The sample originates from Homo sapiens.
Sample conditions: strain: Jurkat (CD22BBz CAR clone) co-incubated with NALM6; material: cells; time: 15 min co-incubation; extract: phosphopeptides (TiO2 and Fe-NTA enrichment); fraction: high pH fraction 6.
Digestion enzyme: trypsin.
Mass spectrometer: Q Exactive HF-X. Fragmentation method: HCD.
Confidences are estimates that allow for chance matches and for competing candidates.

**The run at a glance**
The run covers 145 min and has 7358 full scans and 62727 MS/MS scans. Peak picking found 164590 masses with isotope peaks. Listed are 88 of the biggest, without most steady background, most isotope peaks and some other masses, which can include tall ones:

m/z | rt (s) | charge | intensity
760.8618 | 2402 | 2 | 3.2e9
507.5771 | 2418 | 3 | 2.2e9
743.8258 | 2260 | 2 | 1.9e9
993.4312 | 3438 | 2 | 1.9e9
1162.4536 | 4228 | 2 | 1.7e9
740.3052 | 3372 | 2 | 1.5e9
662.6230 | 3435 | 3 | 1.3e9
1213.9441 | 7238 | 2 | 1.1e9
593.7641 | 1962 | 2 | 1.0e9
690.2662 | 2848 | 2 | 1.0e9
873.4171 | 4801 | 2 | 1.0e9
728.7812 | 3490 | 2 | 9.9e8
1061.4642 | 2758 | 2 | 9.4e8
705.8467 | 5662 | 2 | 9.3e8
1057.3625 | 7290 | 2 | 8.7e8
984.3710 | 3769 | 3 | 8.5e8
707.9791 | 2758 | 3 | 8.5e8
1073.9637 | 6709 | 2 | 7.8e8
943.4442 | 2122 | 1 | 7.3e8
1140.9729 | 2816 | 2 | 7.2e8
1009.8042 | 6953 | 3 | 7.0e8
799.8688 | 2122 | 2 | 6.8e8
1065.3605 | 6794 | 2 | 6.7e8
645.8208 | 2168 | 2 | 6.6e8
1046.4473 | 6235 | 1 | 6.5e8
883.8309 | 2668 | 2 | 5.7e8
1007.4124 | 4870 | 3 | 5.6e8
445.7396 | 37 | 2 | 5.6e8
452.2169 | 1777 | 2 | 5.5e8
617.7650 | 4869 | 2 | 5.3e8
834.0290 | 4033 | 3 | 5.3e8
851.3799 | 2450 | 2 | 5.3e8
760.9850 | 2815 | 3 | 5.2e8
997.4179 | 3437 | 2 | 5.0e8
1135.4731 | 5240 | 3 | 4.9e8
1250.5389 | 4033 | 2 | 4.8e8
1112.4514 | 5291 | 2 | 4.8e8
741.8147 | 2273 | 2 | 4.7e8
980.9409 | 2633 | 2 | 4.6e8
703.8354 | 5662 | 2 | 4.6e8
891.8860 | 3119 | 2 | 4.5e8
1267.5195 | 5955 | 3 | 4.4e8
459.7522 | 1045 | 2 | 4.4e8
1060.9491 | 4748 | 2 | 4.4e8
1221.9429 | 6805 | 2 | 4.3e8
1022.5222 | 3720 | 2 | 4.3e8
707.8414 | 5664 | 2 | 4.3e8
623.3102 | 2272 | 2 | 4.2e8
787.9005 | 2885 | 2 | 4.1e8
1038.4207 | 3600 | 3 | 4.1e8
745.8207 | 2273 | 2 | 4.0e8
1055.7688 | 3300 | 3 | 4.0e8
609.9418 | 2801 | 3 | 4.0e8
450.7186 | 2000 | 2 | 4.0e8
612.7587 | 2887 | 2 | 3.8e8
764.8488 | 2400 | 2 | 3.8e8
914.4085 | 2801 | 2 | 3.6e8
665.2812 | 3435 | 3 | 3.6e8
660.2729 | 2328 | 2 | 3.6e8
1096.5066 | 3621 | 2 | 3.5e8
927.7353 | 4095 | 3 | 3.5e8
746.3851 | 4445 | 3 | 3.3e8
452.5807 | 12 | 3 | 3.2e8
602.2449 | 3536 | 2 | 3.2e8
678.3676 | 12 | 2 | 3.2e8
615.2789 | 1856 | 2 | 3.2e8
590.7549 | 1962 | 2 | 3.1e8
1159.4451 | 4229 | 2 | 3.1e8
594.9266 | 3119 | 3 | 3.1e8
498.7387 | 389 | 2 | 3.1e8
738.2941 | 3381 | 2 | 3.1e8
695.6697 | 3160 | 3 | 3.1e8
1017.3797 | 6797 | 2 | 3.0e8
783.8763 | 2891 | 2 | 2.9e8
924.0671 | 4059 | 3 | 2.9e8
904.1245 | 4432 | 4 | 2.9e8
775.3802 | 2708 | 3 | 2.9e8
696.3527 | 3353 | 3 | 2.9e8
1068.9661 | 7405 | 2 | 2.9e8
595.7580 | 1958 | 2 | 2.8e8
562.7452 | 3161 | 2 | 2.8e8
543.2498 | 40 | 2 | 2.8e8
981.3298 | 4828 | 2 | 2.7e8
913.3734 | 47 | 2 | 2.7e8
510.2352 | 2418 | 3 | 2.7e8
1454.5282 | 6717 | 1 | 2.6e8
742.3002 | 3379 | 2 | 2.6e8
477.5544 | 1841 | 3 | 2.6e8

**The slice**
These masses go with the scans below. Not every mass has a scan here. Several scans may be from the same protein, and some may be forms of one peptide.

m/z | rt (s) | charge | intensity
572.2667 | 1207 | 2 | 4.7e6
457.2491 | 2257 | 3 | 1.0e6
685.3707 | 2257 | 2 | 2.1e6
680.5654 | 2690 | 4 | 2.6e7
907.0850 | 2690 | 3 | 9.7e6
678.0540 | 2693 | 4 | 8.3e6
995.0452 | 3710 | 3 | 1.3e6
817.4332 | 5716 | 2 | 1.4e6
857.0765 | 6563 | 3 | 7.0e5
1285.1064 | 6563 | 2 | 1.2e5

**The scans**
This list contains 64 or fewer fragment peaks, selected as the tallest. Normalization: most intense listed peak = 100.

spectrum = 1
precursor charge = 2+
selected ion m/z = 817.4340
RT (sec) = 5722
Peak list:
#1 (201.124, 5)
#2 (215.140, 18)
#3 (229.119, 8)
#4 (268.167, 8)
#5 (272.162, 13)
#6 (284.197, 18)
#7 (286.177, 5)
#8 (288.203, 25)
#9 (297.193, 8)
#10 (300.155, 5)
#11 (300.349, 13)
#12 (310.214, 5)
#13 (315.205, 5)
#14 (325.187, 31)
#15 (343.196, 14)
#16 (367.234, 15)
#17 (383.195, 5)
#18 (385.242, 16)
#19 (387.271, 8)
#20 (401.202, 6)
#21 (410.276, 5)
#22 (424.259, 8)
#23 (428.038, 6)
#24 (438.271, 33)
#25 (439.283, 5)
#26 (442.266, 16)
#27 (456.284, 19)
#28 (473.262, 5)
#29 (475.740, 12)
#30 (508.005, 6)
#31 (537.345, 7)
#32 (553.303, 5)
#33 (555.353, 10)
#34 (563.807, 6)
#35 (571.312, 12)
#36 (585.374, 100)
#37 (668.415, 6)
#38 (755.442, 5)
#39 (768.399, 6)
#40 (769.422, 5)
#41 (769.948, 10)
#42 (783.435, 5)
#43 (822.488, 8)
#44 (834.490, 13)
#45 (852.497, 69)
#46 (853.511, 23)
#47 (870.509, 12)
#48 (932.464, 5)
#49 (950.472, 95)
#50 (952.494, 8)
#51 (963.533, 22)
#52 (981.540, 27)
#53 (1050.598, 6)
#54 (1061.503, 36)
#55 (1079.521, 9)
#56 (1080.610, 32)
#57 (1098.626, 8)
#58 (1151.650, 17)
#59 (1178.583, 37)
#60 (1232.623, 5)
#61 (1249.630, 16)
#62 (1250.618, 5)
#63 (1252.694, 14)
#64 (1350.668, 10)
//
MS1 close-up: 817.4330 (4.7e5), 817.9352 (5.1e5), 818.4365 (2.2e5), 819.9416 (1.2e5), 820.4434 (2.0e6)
Likeliest peptide: GIITAVEPST(+79.97)PTVLR (prob. 0.90) or GIITAVEPS(+79.97)TPTVLR (prob. 0.05)
From: Nuclear receptor corepressor 2 (NCOR2, Q9Y618)
Assigned peaks for the leading candidate: y2+ +LR at 288.203 | y3+ +V at 387.271 | y5+ +PT at 585.374 | y8+ +PST(+79.97) at 950.472 | y8++ at 475.740 | y9+ +E at 1079.521 | y10+ +V at 1178.583 | y11+ +A at 1249.630 | y12+ +T at 1350.668 | b3+ +GII at 284.197 | b4+ +T at 385.242 | b5+ +A at 456.284 | b6+ +V at 555.353 | y6-H3PO4+ at 668.415 | y7-H3PO4+ at 755.442 | y8-H3PO4+ at 852.497 | y8-H2O+ at 932.464 | y9-H3PO4+ at 981.540 | y9-H2O+ at 1061.503 | y10-H3PO4+ at 1080.610 | y11-H3PO4+ at 1151.650 | y12-H3PO4+ at 1252.694 | b4-H2O+ at 367.234 | b5-H2O+ at 438.271 | b6-H2O+ at 537.345 | int. TV at 201.124 | int. IT at 215.140 | int. VE at 229.119 | int. ITA-H2O at 268.167 | int. TAV at 272.162 | int. ITA at 286.177 | int. AVE at 300.155 | int. TAVE at 401.202

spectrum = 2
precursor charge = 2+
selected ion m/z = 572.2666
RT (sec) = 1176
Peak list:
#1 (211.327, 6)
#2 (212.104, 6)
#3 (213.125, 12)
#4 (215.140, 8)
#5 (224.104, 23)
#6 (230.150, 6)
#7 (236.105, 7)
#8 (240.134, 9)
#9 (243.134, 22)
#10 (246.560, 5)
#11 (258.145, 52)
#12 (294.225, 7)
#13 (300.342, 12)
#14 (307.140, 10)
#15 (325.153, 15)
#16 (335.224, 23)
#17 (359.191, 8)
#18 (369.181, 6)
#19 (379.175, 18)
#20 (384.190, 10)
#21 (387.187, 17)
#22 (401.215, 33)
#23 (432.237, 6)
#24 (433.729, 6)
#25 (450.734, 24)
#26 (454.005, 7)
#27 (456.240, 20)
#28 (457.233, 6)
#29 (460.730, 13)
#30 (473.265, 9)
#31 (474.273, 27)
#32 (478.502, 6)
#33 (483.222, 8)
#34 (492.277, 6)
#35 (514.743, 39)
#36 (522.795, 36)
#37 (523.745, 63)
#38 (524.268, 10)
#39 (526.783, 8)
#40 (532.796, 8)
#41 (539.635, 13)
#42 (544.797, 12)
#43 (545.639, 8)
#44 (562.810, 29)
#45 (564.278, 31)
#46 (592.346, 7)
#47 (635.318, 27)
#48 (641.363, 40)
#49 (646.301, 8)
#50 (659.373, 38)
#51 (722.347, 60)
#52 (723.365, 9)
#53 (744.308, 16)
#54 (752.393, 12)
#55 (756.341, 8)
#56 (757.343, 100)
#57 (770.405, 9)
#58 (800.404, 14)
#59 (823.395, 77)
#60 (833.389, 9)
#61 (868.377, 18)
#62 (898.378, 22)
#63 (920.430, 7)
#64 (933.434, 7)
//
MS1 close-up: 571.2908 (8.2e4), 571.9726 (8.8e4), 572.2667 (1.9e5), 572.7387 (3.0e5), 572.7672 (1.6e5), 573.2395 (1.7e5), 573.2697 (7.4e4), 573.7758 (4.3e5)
Likeliest peptide: SGLEPASS(+79.97)PSK(+4.03) (prob. 0.25) or SGLEPAS(+79.97)SPSK(+4.03) (prob. 0.10) or another sequence or form (prob. 0.65)
From: Nuclear receptor corepressor 2 (NCOR2, Q9Y618), if the peptide is right
Assigned peaks for the leading candidate: y3+ +PSK(+4.03) at 335.224 | y7+ at 757.343 | y7++ at 379.175 | b3+ +SGL at 258.145 | b4+ +E at 387.187 | y7-H3PO4+ at 659.373 | y8-H2O+ at 868.377 | b3-H2O+ at 240.134 | b4-H2O+ at 369.181 | a3+ at 230.150 | a4+ at 359.191

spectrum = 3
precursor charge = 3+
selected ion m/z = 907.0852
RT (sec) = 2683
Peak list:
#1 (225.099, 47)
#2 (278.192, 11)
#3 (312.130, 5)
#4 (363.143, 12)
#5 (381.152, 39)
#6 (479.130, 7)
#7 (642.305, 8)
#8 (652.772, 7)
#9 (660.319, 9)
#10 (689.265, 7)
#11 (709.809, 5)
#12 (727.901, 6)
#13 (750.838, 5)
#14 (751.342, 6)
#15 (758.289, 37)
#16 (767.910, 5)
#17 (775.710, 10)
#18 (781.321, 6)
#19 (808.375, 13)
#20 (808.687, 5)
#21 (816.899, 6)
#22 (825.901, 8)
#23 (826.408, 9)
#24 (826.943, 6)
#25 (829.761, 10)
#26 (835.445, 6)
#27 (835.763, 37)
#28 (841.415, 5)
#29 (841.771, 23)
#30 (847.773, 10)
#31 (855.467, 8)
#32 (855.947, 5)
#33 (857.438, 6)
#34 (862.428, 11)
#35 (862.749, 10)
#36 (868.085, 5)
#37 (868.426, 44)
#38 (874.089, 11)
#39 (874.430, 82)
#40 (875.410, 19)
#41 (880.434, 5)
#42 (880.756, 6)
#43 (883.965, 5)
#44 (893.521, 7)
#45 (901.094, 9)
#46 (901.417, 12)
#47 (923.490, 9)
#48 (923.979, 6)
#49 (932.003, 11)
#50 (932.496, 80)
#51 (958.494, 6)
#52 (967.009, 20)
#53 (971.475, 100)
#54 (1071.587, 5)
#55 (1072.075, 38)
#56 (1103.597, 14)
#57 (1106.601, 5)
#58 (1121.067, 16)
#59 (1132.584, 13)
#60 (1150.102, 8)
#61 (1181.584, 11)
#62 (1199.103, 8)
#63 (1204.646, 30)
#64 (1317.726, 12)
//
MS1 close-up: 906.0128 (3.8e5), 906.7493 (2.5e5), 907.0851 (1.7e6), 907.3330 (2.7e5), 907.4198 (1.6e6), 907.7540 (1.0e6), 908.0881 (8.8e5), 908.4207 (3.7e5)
Likeliest peptide: HSSS(+79.97)PLS(+79.97)PGGPTHLTK(+4.03)PTTTSSSER(+6.02) (prob. 0.95)
From: Nuclear receptor corepressor 2 (NCOR2, Q9Y618)
Assigned peaks: y8+ at 874.430 | y9+ +P at 971.475 | y10+ +K(+4.03) at 1103.597 | y11+ +T at 1204.646 | y12+ +L at 1317.726 | y13++ +H at 727.901 | y15++ +PT at 826.943 | y16++ +G at 855.467 | y17++ +G at 883.965 | y18++ +P at 932.496 | y21++ +PLS(+79.97) at 1121.067 | b2+ +HS at 225.099 | b3+ +S at 312.130 | b4+ +S(+79.97) at 479.130 | b6+ +PL at 689.265 | y18-H2O++ at 923.490 | y18-NH3++ at 923.979 | y19-H3PO4++ at 967.009 | y21-H3PO4++ at 1072.075 | y23-H3PO4++ at 1199.103 | b4-H3PO4+ at 381.152 | b7-H3PO4+ at 758.289 | b13-H3PO4++ at 652.772 | b16-H3PO4++ at 825.901 | prec-H2O+++ at 901.094 | prec-NH3+++ at 901.417 | b16-H3PO4++ isotope at 826.408

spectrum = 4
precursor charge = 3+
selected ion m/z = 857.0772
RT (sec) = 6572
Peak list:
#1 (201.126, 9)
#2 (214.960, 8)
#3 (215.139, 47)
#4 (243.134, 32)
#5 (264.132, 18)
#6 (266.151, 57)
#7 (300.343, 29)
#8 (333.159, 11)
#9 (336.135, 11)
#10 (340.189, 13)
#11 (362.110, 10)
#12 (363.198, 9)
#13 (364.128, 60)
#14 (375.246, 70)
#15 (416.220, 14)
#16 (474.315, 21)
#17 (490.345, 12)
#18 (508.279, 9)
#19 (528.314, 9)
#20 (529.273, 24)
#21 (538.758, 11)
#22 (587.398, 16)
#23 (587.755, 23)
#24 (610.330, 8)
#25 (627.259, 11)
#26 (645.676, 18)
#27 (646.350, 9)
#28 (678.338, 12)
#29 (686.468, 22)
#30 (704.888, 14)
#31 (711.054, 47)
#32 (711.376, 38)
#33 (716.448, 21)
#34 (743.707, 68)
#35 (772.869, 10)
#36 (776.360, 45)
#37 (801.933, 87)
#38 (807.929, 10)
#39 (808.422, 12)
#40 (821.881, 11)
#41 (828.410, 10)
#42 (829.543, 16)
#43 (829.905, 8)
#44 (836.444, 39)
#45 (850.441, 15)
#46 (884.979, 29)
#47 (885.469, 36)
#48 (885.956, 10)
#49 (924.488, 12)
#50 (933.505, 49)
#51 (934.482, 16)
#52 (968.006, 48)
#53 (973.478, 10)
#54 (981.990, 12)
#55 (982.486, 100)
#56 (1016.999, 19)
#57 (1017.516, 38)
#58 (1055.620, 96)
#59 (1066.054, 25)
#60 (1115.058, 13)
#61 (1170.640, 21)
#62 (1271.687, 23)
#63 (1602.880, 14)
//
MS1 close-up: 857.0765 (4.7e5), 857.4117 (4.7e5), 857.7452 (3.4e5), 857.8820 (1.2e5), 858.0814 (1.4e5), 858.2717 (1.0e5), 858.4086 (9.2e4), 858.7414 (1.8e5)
Likeliest peptide: LEPVS(+79.97)PPS(+79.97)PPHTDPELELVPPR(+6.02) (prob. 0.99)
From: Nuclear receptor corepressor 2 (NCOR2, Q9Y618)
Assigned peaks: y3+ +PPR(+6.02) at 375.246 | y4+ +V at 474.315 | y5+ +L at 587.398 | y6+ +E at 716.448 | y9+ +PEL at 1055.620 | y9++ at 528.314 | y10+ +D at 1170.640 | y11+ +T at 1271.687 | y12++ +H at 704.888 | y14++ +PP at 801.933 | y17++ +PPS(+79.97) at 982.486 | b2+ +LE at 243.134 | b3+ +P at 340.189 | y15-H3PO4++ at 836.444 | y16-H3PO4++ at 884.979 | y17-H3PO4++ at 933.505 | y17-H2O++ at 973.478 | y18-H3PO4++ at 1016.999 | y20-H3PO4++ at 1115.058 | b5-H3PO4+ at 508.279 | a2+ at 215.139 | int. S(+79.97)PP at 362.110 | int. PVS(+79.97) at 364.128

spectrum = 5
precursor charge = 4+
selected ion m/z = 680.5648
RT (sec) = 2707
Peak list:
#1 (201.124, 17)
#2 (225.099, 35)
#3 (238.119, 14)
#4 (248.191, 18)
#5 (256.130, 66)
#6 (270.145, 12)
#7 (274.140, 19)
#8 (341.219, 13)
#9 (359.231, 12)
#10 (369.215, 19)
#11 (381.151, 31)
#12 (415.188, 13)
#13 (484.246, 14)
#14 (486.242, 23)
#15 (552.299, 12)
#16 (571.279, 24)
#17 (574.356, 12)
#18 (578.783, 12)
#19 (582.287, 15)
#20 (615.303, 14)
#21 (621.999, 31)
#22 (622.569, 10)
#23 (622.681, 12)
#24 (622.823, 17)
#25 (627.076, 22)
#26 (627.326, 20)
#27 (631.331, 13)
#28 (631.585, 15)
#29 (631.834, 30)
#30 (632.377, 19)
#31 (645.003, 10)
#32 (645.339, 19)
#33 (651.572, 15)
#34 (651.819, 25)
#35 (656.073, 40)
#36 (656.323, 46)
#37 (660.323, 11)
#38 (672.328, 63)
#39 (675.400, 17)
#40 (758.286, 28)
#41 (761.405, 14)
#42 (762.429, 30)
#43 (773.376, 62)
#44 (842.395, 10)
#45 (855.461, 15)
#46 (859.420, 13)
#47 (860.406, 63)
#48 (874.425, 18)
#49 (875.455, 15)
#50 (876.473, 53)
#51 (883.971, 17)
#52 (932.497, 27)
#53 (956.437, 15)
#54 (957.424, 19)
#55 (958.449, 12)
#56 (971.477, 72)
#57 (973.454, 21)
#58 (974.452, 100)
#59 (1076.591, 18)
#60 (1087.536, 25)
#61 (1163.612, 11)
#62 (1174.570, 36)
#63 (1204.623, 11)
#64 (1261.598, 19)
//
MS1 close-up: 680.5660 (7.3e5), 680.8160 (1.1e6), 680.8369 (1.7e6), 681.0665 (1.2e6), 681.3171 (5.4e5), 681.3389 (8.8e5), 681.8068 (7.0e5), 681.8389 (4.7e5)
The same neutral mass as scan 3, in a different charge state and at about the same time. Shared peaks include scan 3's b2+, y8+, y9+, y16++, y17++ and y18++.
Likeliest peptide: HSSS(+79.97)PLS(+79.97)PGGPTHLTK(+4.03)PTTTSSSER(+6.02) (prob. 0.70) or HSS(+79.97)SPLS(+79.97)PGGPTHLTK(+4.03)PTTTSSSER(+6.02) (prob. 0.25)
From: Nuclear receptor corepressor 2 (NCOR2, Q9Y618)
Assigned peaks for the leading candidate: y4+ at 484.246 | y5+ +S at 571.279 | y6+ +T at 672.328 | y7+ +T at 773.376 | y8+ +T at 874.425 | y9+ +P at 971.477 | y9++ at 486.242 | y10++ +K(+4.03) at 552.299 | y16++ at 855.461 | y17++ +G at 883.971 | y18++ +P at 932.497 | y18+++ at 621.999 | b2+ +HS at 225.099 | y17-NH3++ at 875.455 | b4-H3PO4+ at 381.151 | b7-H3PO4+ at 758.286 | prec-H3PO4++++ at 656.073 | int. GPT-H2O at 238.119 | int. GPT at 256.130 | prec-H3PO4++++ isotope at 656.323

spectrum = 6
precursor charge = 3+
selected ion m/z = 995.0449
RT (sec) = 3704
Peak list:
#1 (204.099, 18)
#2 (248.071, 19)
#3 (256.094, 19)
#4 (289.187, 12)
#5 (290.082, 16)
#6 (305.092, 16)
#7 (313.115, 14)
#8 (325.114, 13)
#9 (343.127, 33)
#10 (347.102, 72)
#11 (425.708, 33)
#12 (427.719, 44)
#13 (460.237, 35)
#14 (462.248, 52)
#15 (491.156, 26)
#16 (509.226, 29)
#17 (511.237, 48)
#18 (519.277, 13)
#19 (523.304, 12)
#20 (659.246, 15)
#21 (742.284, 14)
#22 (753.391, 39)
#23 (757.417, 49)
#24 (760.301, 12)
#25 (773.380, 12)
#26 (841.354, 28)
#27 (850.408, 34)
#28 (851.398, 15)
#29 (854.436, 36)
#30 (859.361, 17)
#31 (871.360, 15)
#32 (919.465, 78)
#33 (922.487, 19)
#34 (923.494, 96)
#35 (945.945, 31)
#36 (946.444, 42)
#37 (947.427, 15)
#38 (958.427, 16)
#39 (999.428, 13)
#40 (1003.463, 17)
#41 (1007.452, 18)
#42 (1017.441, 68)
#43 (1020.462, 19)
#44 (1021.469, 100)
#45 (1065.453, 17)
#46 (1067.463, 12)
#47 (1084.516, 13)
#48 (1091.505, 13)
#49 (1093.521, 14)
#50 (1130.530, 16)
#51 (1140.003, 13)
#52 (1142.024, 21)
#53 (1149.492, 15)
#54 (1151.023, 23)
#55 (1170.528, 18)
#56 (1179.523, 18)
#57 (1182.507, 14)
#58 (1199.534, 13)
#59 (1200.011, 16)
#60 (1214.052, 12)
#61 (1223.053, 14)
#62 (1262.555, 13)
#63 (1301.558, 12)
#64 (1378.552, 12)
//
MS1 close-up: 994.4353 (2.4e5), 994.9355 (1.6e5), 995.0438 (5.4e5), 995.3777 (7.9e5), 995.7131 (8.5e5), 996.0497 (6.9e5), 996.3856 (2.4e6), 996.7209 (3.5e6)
Likeliest peptide: GEC(+57.02)SGPATVNNSS(+79.97)DTES(+79.97)IPS(+79.97)PHTEAAK (prob. 0.25) or GEC(+57.02)SGPATVNNS(+79.97)SDTES(+79.97)IPS(+79.97)PHTEAAK (prob. 0.20) or GEC(+57.02)SGPATVNNSS(+79.97)DT(+79.97)ESIPS(+79.97)PHTEAAK (prob. 0.10) or GEC(+57.02)SGPATVNNSSDT(+79.97)ES(+79.97)IPS(+79.97)PHTEAAK (prob. 0.10) or another sequence or form (prob. 0.35)
From: Nuclear receptor corepressor 2 (NCOR2, Q9Y618), if the peptide is right
Assigned peaks for the leading candidate: y3+ +AAK at 289.187 | y5+ +TE at 519.277 | y7+ +PH at 753.391 | y9+ +PS(+79.97) at 1017.441 | y9++ at 509.226 | y10+ +I at 1130.530 | b3+ +GEC(+57.02) at 347.102 | b5+ +SG at 491.156 | b7+ +PA at 659.246 | b8+ +T at 760.301 | b9+ +V at 859.361 | y9-H3PO4+ at 919.465 | y9-H2O+ at 999.428 | y9-H3PO4++ at 460.237 | b8-H2O+ at 742.284 | b9-H2O+ at 841.354 | int. C(+57.02)SG at 305.092

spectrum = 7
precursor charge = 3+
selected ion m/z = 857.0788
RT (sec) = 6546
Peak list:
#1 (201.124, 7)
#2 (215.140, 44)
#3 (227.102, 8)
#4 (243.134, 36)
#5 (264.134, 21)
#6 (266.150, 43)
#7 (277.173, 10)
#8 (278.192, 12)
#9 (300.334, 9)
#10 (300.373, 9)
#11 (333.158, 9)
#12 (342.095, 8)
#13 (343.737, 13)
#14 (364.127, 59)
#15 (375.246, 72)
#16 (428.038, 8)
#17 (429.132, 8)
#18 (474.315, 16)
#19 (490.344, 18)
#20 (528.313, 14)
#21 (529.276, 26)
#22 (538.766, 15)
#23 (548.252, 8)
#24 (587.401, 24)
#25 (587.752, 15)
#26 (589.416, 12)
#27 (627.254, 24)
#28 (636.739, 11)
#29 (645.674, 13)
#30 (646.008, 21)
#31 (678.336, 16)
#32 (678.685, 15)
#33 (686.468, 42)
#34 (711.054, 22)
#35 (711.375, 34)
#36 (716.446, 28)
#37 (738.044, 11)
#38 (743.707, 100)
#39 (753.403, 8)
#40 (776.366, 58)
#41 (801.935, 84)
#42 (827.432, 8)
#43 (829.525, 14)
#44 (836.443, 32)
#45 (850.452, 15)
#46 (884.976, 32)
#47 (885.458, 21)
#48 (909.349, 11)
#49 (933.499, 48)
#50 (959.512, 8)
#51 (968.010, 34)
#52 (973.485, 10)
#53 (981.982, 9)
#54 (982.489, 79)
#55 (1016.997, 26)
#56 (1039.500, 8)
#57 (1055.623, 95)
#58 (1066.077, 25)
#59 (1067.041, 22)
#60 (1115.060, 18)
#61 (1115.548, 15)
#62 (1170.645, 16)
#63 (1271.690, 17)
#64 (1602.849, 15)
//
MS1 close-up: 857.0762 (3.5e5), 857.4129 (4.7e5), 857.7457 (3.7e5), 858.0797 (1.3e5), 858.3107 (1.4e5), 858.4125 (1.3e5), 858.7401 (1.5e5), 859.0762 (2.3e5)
The same precursor as scan 4 and at about the same time. Recurring here: that scan's y5+, y6+, y9+, y9++, y10+, y11+, y14++ and y17++.
Likeliest peptide: LEPVS(+79.97)PPS(+79.97)PPHTDPELELVPPR(+6.02) (prob. 0.99)
From: Nuclear receptor corepressor 2 (NCOR2, Q9Y618)
Assigned peaks: y2+ +PR(+6.02) at 278.192 | y3+ +P at 375.246 | y4+ +V at 474.315 | y5+ +L at 587.401 | y6+ +E at 716.446 | y7+ +L at 829.525 | y9+ +PE at 1055.623 | y9++ at 528.313 | y10+ +D at 1170.645 | y11+ +T at 1271.690 | y13++ +PH at 753.403 | y14+ +P at 1602.849 | y14++ at 801.935 | y17++ +PPS(+79.97) at 982.489 | y20+++ +PVS(+79.97) at 776.366 | b2+ +LE at 243.134 | y15-H3PO4++ at 836.443 | y16-H3PO4++ at 884.976 | y17-H3PO4++ at 933.499 | y17-H2O++ at 973.485 | y18-H3PO4++ at 1016.997 | y20-H3PO4++ at 1115.060 | a2+ at 215.140 | int. EP at 227.102 | int. PVS(+79.97) at 364.127 | int. PPHTD at 548.252

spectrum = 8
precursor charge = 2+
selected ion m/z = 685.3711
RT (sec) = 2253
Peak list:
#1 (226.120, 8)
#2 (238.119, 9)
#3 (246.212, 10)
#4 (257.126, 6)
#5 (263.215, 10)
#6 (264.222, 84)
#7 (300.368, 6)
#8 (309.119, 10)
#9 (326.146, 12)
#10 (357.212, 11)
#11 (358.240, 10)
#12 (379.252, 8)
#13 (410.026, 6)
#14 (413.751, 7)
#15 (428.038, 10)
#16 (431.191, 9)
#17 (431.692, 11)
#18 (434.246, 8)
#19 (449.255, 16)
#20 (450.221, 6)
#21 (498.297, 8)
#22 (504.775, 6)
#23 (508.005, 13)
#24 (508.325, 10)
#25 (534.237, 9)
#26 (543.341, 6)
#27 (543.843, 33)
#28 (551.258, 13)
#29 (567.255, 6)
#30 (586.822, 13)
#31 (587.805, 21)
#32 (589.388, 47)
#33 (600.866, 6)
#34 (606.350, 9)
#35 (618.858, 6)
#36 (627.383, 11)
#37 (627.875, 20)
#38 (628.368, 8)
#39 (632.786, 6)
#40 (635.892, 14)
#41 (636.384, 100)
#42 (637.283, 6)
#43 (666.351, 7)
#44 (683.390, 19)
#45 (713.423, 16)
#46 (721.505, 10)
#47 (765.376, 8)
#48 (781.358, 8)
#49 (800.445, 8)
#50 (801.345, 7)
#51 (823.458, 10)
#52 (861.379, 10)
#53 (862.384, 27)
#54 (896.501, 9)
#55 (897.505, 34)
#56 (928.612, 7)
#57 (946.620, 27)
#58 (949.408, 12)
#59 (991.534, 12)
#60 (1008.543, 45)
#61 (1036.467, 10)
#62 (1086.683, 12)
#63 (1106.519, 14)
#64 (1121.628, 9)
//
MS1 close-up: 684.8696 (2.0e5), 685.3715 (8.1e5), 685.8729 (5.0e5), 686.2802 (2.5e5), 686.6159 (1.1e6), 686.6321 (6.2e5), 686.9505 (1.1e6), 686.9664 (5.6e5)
Likeliest peptide: ANAS(+79.97)PQK(+4.03)PLDLK(+4.03) (prob. 0.99)
From: Nuclear receptor corepressor 2 (NCOR2, Q9Y618)
Assigned peaks: y2+ +LK(+4.03) at 264.222 | y3+ +D at 379.252 | y5+ +PL at 589.388 | y6+ +K(+4.03) at 721.505 | y8+ +PQ at 946.620 | b3+ +ANA at 257.126 | b7+ at 781.358 | b10+ +PLD at 1106.519 | y2-H2O+ at 246.212 | y8-H2O+ at 928.612 | y9-H3PO4++ at 508.325 | y10-H3PO4+ at 1086.683 | y10-H3PO4++ at 543.843 | y11-H3PO4++ at 600.866 | b4-H3PO4+ at 326.146 | b6-H3PO4+ at 551.258 | b8-NH3+ at 861.379 | b8-NH3++ at 431.191 | b10-H3PO4+ at 1008.543 | b10-H3PO4++ at 504.775 | b11-H3PO4+ at 1121.628 | prec-H3PO4++ at 636.384 | int. PQ at 226.120 | int. PQK(+4.03) at 358.240

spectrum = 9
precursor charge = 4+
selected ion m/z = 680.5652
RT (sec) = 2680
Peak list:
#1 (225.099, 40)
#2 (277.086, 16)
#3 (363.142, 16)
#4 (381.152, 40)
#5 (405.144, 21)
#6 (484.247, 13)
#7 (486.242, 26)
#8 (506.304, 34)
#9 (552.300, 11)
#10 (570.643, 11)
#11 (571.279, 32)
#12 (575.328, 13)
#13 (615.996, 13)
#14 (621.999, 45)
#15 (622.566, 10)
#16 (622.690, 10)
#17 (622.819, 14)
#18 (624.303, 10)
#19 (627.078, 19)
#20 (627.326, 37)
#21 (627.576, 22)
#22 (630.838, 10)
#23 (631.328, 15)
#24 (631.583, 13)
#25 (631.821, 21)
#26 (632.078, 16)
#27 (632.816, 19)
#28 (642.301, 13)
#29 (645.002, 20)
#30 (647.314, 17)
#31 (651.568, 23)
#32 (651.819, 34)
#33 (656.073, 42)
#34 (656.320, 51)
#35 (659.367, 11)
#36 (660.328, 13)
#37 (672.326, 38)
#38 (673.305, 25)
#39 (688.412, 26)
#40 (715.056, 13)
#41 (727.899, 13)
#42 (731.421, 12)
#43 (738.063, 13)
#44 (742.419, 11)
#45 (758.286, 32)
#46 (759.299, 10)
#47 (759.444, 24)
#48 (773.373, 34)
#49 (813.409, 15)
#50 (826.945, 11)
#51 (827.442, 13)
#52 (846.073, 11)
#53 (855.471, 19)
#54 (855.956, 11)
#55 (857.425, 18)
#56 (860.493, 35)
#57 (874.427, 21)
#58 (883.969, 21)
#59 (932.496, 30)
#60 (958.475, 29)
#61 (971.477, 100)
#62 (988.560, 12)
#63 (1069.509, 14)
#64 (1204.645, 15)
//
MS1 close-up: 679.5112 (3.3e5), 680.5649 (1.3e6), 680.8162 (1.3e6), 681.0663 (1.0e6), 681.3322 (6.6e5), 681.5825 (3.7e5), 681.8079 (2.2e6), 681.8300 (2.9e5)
The same neutral mass as scan 3, in a different charge state and at about the same time. The peaks in common include that scan's b2+, y8+, y9+, y11+, y13++, y15++, y17++ and y18++.
Likeliest peptide: HSSS(+79.97)PLS(+79.97)PGGPTHLTK(+4.03)PTTTSSSER(+6.02) (prob. 0.75) or HSS(+79.97)SPLS(+79.97)PGGPTHLTK(+4.03)PTTTSSSER(+6.02) (prob. 0.20)
From: Nuclear receptor corepressor 2 (NCOR2, Q9Y618)
Assigned peaks for the leading candidate: y4+ at 484.247 | y5+ +S at 571.279 | y6+ +T at 672.326 | y7+ +T at 773.373 | y8+ +T at 874.427 | y9+ +P at 971.477 | y9++ at 486.242 | y10++ +K(+4.03) at 552.300 | y11+ +T at 1204.645 | y12++ +L at 659.367 | y13++ +H at 727.899 | y15++ +PT at 826.945 | y16+++ +G at 570.643 | y17++ +G at 883.969 | y18++ +P at 932.496 | y18+++ at 621.999 | b2+ +HS at 225.099 | b4-H3PO4+ at 381.152 | b7-H3PO4+ at 758.286 | b21-H3PO4++ at 1069.509 | prec-H3PO4++++ at 656.073 | prec-H3PO4++++ isotope at 656.320 | y15++ isotope at 827.442

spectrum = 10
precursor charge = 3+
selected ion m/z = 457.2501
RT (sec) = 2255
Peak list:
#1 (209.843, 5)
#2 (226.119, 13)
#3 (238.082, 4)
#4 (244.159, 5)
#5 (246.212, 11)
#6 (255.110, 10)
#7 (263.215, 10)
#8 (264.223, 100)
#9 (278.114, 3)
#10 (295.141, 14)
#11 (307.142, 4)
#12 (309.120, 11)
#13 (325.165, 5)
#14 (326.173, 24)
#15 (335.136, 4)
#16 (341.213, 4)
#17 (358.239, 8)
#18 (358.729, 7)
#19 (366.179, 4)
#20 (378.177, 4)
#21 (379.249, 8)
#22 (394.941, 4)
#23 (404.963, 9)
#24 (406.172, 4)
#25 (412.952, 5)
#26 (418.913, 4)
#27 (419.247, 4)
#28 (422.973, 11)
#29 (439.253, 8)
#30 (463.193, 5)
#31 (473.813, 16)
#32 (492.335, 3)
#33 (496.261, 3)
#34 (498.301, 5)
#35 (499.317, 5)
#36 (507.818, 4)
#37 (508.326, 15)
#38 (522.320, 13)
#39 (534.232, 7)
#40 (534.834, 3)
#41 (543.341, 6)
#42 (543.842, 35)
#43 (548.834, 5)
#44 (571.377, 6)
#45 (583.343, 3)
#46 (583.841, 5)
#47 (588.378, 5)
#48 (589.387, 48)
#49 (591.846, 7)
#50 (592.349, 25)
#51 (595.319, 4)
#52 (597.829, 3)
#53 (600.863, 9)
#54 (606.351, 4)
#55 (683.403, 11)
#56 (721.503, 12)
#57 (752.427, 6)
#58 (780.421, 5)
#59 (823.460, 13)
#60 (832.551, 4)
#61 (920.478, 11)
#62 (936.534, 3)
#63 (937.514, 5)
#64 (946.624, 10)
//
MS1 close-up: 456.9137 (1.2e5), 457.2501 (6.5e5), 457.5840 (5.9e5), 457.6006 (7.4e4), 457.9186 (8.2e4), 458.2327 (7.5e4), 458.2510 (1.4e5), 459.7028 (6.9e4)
The same neutral mass as scan 8, at another charge and at about the same time. Recurring here: that scan's y2+, y3+, y5+, y6+ and y8+.
Likeliest peptide: ANAS(+79.97)PQK(+4.03)PLDLK(+4.03) (prob. 0.99)
From: Nuclear receptor corepressor 2 (NCOR2, Q9Y618)
Assigned peaks: y2+ +LK(+4.03) at 264.223 | y3+ +D at 379.249 | y4+ +L at 492.335 | y5+ +P at 589.387 | y6+ +K(+4.03) at 721.503 | y8+ +PQ at 946.624 | y8++ at 473.813 | y2-H2O+ at 246.212 | y5-H2O+ at 571.377 | y9-H3PO4++ at 508.326 | y10-H3PO4++ at 543.842 | y11-H3PO4++ at 600.863 | int. PQ at 226.119 | int. PLD at 326.173 | int. PQK(+4.03) at 358.239 | int. PLDL at 439.253 | int. PQK(+4.03)PLD at 683.403

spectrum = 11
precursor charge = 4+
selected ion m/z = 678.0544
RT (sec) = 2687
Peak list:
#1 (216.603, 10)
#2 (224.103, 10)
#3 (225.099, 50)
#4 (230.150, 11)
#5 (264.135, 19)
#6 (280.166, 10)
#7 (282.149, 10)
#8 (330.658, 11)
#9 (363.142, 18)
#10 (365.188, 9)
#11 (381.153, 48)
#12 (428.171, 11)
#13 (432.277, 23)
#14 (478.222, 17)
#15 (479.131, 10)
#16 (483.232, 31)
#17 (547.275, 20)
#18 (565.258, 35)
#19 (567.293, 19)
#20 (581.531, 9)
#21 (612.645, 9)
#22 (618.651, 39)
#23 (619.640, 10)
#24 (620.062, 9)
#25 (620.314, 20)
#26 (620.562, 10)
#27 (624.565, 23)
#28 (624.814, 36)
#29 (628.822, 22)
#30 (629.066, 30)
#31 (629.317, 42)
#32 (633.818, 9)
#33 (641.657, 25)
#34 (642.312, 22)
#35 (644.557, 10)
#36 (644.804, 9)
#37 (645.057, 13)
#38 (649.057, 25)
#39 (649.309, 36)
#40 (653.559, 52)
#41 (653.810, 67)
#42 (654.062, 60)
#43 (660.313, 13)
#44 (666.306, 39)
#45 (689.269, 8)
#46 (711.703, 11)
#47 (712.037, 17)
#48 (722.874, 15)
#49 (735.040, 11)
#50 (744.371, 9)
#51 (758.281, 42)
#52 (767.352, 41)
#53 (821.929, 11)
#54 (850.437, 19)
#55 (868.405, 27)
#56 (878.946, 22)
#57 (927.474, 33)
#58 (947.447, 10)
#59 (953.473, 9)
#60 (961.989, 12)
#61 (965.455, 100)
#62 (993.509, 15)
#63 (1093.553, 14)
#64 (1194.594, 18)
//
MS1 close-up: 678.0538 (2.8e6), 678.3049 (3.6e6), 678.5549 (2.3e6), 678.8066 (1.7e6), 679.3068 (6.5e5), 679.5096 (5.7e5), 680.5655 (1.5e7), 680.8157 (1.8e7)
Against scan 3, the neutral mass is about 10.05 Da lighter. The peaks in common include that scan's b2+, b4+ and b6+. Moved by the same mass, divided by the ion's charge: that scan's y10+ to 1093.553, y11+ to 1194.594, y13++ to 722.874, y15++ to 821.929, y16++ to 850.437.
Likeliest peptide: HSSS(+79.97)PLS(+79.97)PGGPTHLTKPTTTSSSER (prob. 0.75) or HSS(+79.97)SPLS(+79.97)PGGPTHLTKPTTTSSSER (prob. 0.25)
From: Nuclear receptor corepressor 2 (NCOR2, Q9Y618)
Assigned peaks for the leading candidate: y4+ at 478.222 | y5+ +S at 565.258 | y6+ +T at 666.306 | y7+ +T at 767.352 | y8+ +T at 868.405 | y9+ +P at 965.455 | y9++ at 483.232 | y10+ +K at 1093.553 | y10++ at 547.275 | y10+++ at 365.188 | y11+ +T at 1194.594 | y13++ +HL at 722.874 | y15++ +PT at 821.929 | y16++ +G at 850.437 | y16+++ at 567.293 | y17++ +G at 878.946 | y18++ +P at 927.474 | y18+++ at 618.651 | y21+++ +PLS(+79.97) at 744.371 | b2+ +HS at 225.099 | b4+ +SS(+79.97) at 479.131 | b6+ +PL at 689.269 | y9-H2O+ at 947.447 | y19-H3PO4++ at 961.989 | b4-H3PO4+ at 381.153 | b7-H3PO4+ at 758.281 | b8-H3PO4++ at 428.171 | prec-H3PO4++++ at 653.559 | int. TK at 230.150 | prec-H3PO4++++ isotope at 653.810 | prec-H3PO4++++ 2nd isotope at 654.062

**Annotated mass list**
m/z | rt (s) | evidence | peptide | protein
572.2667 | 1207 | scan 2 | SGLEPASS(+79.97)PSK(+4.03) (only a guess) | NCOR2, if the peptide is right
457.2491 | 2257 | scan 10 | ANAS(+79.97)PQK(+4.03)PLDLK(+4.03) | NCOR2
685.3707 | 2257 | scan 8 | ANAS(+79.97)PQK(+4.03)PLDLK(+4.03) | NCOR2
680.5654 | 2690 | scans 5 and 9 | HSSS(+79.97)PLS(+79.97)PGGPTHLTK(+4.03)PTTTSSSER(+6.02) (site uncertain) | NCOR2
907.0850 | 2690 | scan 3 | HSSS(+79.97)PLS(+79.97)PGGPTHLTK(+4.03)PTTTSSSER(+6.02) | NCOR2
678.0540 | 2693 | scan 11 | HSSS(+79.97)PLS(+79.97)PGGPTHLTKPTTTSSSER (site uncertain) | NCOR2
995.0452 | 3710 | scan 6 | GEC(+57.02)SGPATVNNSS(+79.97)DTES(+79.97)IPS(+79.97)PHTEAAK (only a guess) | NCOR2, if the peptide is right
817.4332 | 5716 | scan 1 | GIITAVEPST(+79.97)PTVLR (site uncertain) | NCOR2
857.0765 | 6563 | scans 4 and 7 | LEPVS(+79.97)PPS(+79.97)PPHTDPELELVPPR(+6.02) | NCOR2
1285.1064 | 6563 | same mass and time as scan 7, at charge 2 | LEPVS(+79.97)PPS(+79.97)PPHTDPELELVPPR(+6.02) | NCOR2

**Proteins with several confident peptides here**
- Scans 1, 3, 4, 5, 7, 8, 9, 10 and 11: 4 peptides of Nuclear receptor corepressor 2 (NCOR2, Q9Y618). These scans cover residues 145-166, 953-964, 1772-1796 and 1882-1896 of its 2514 residues. Scans 2 and 6 may belong here too.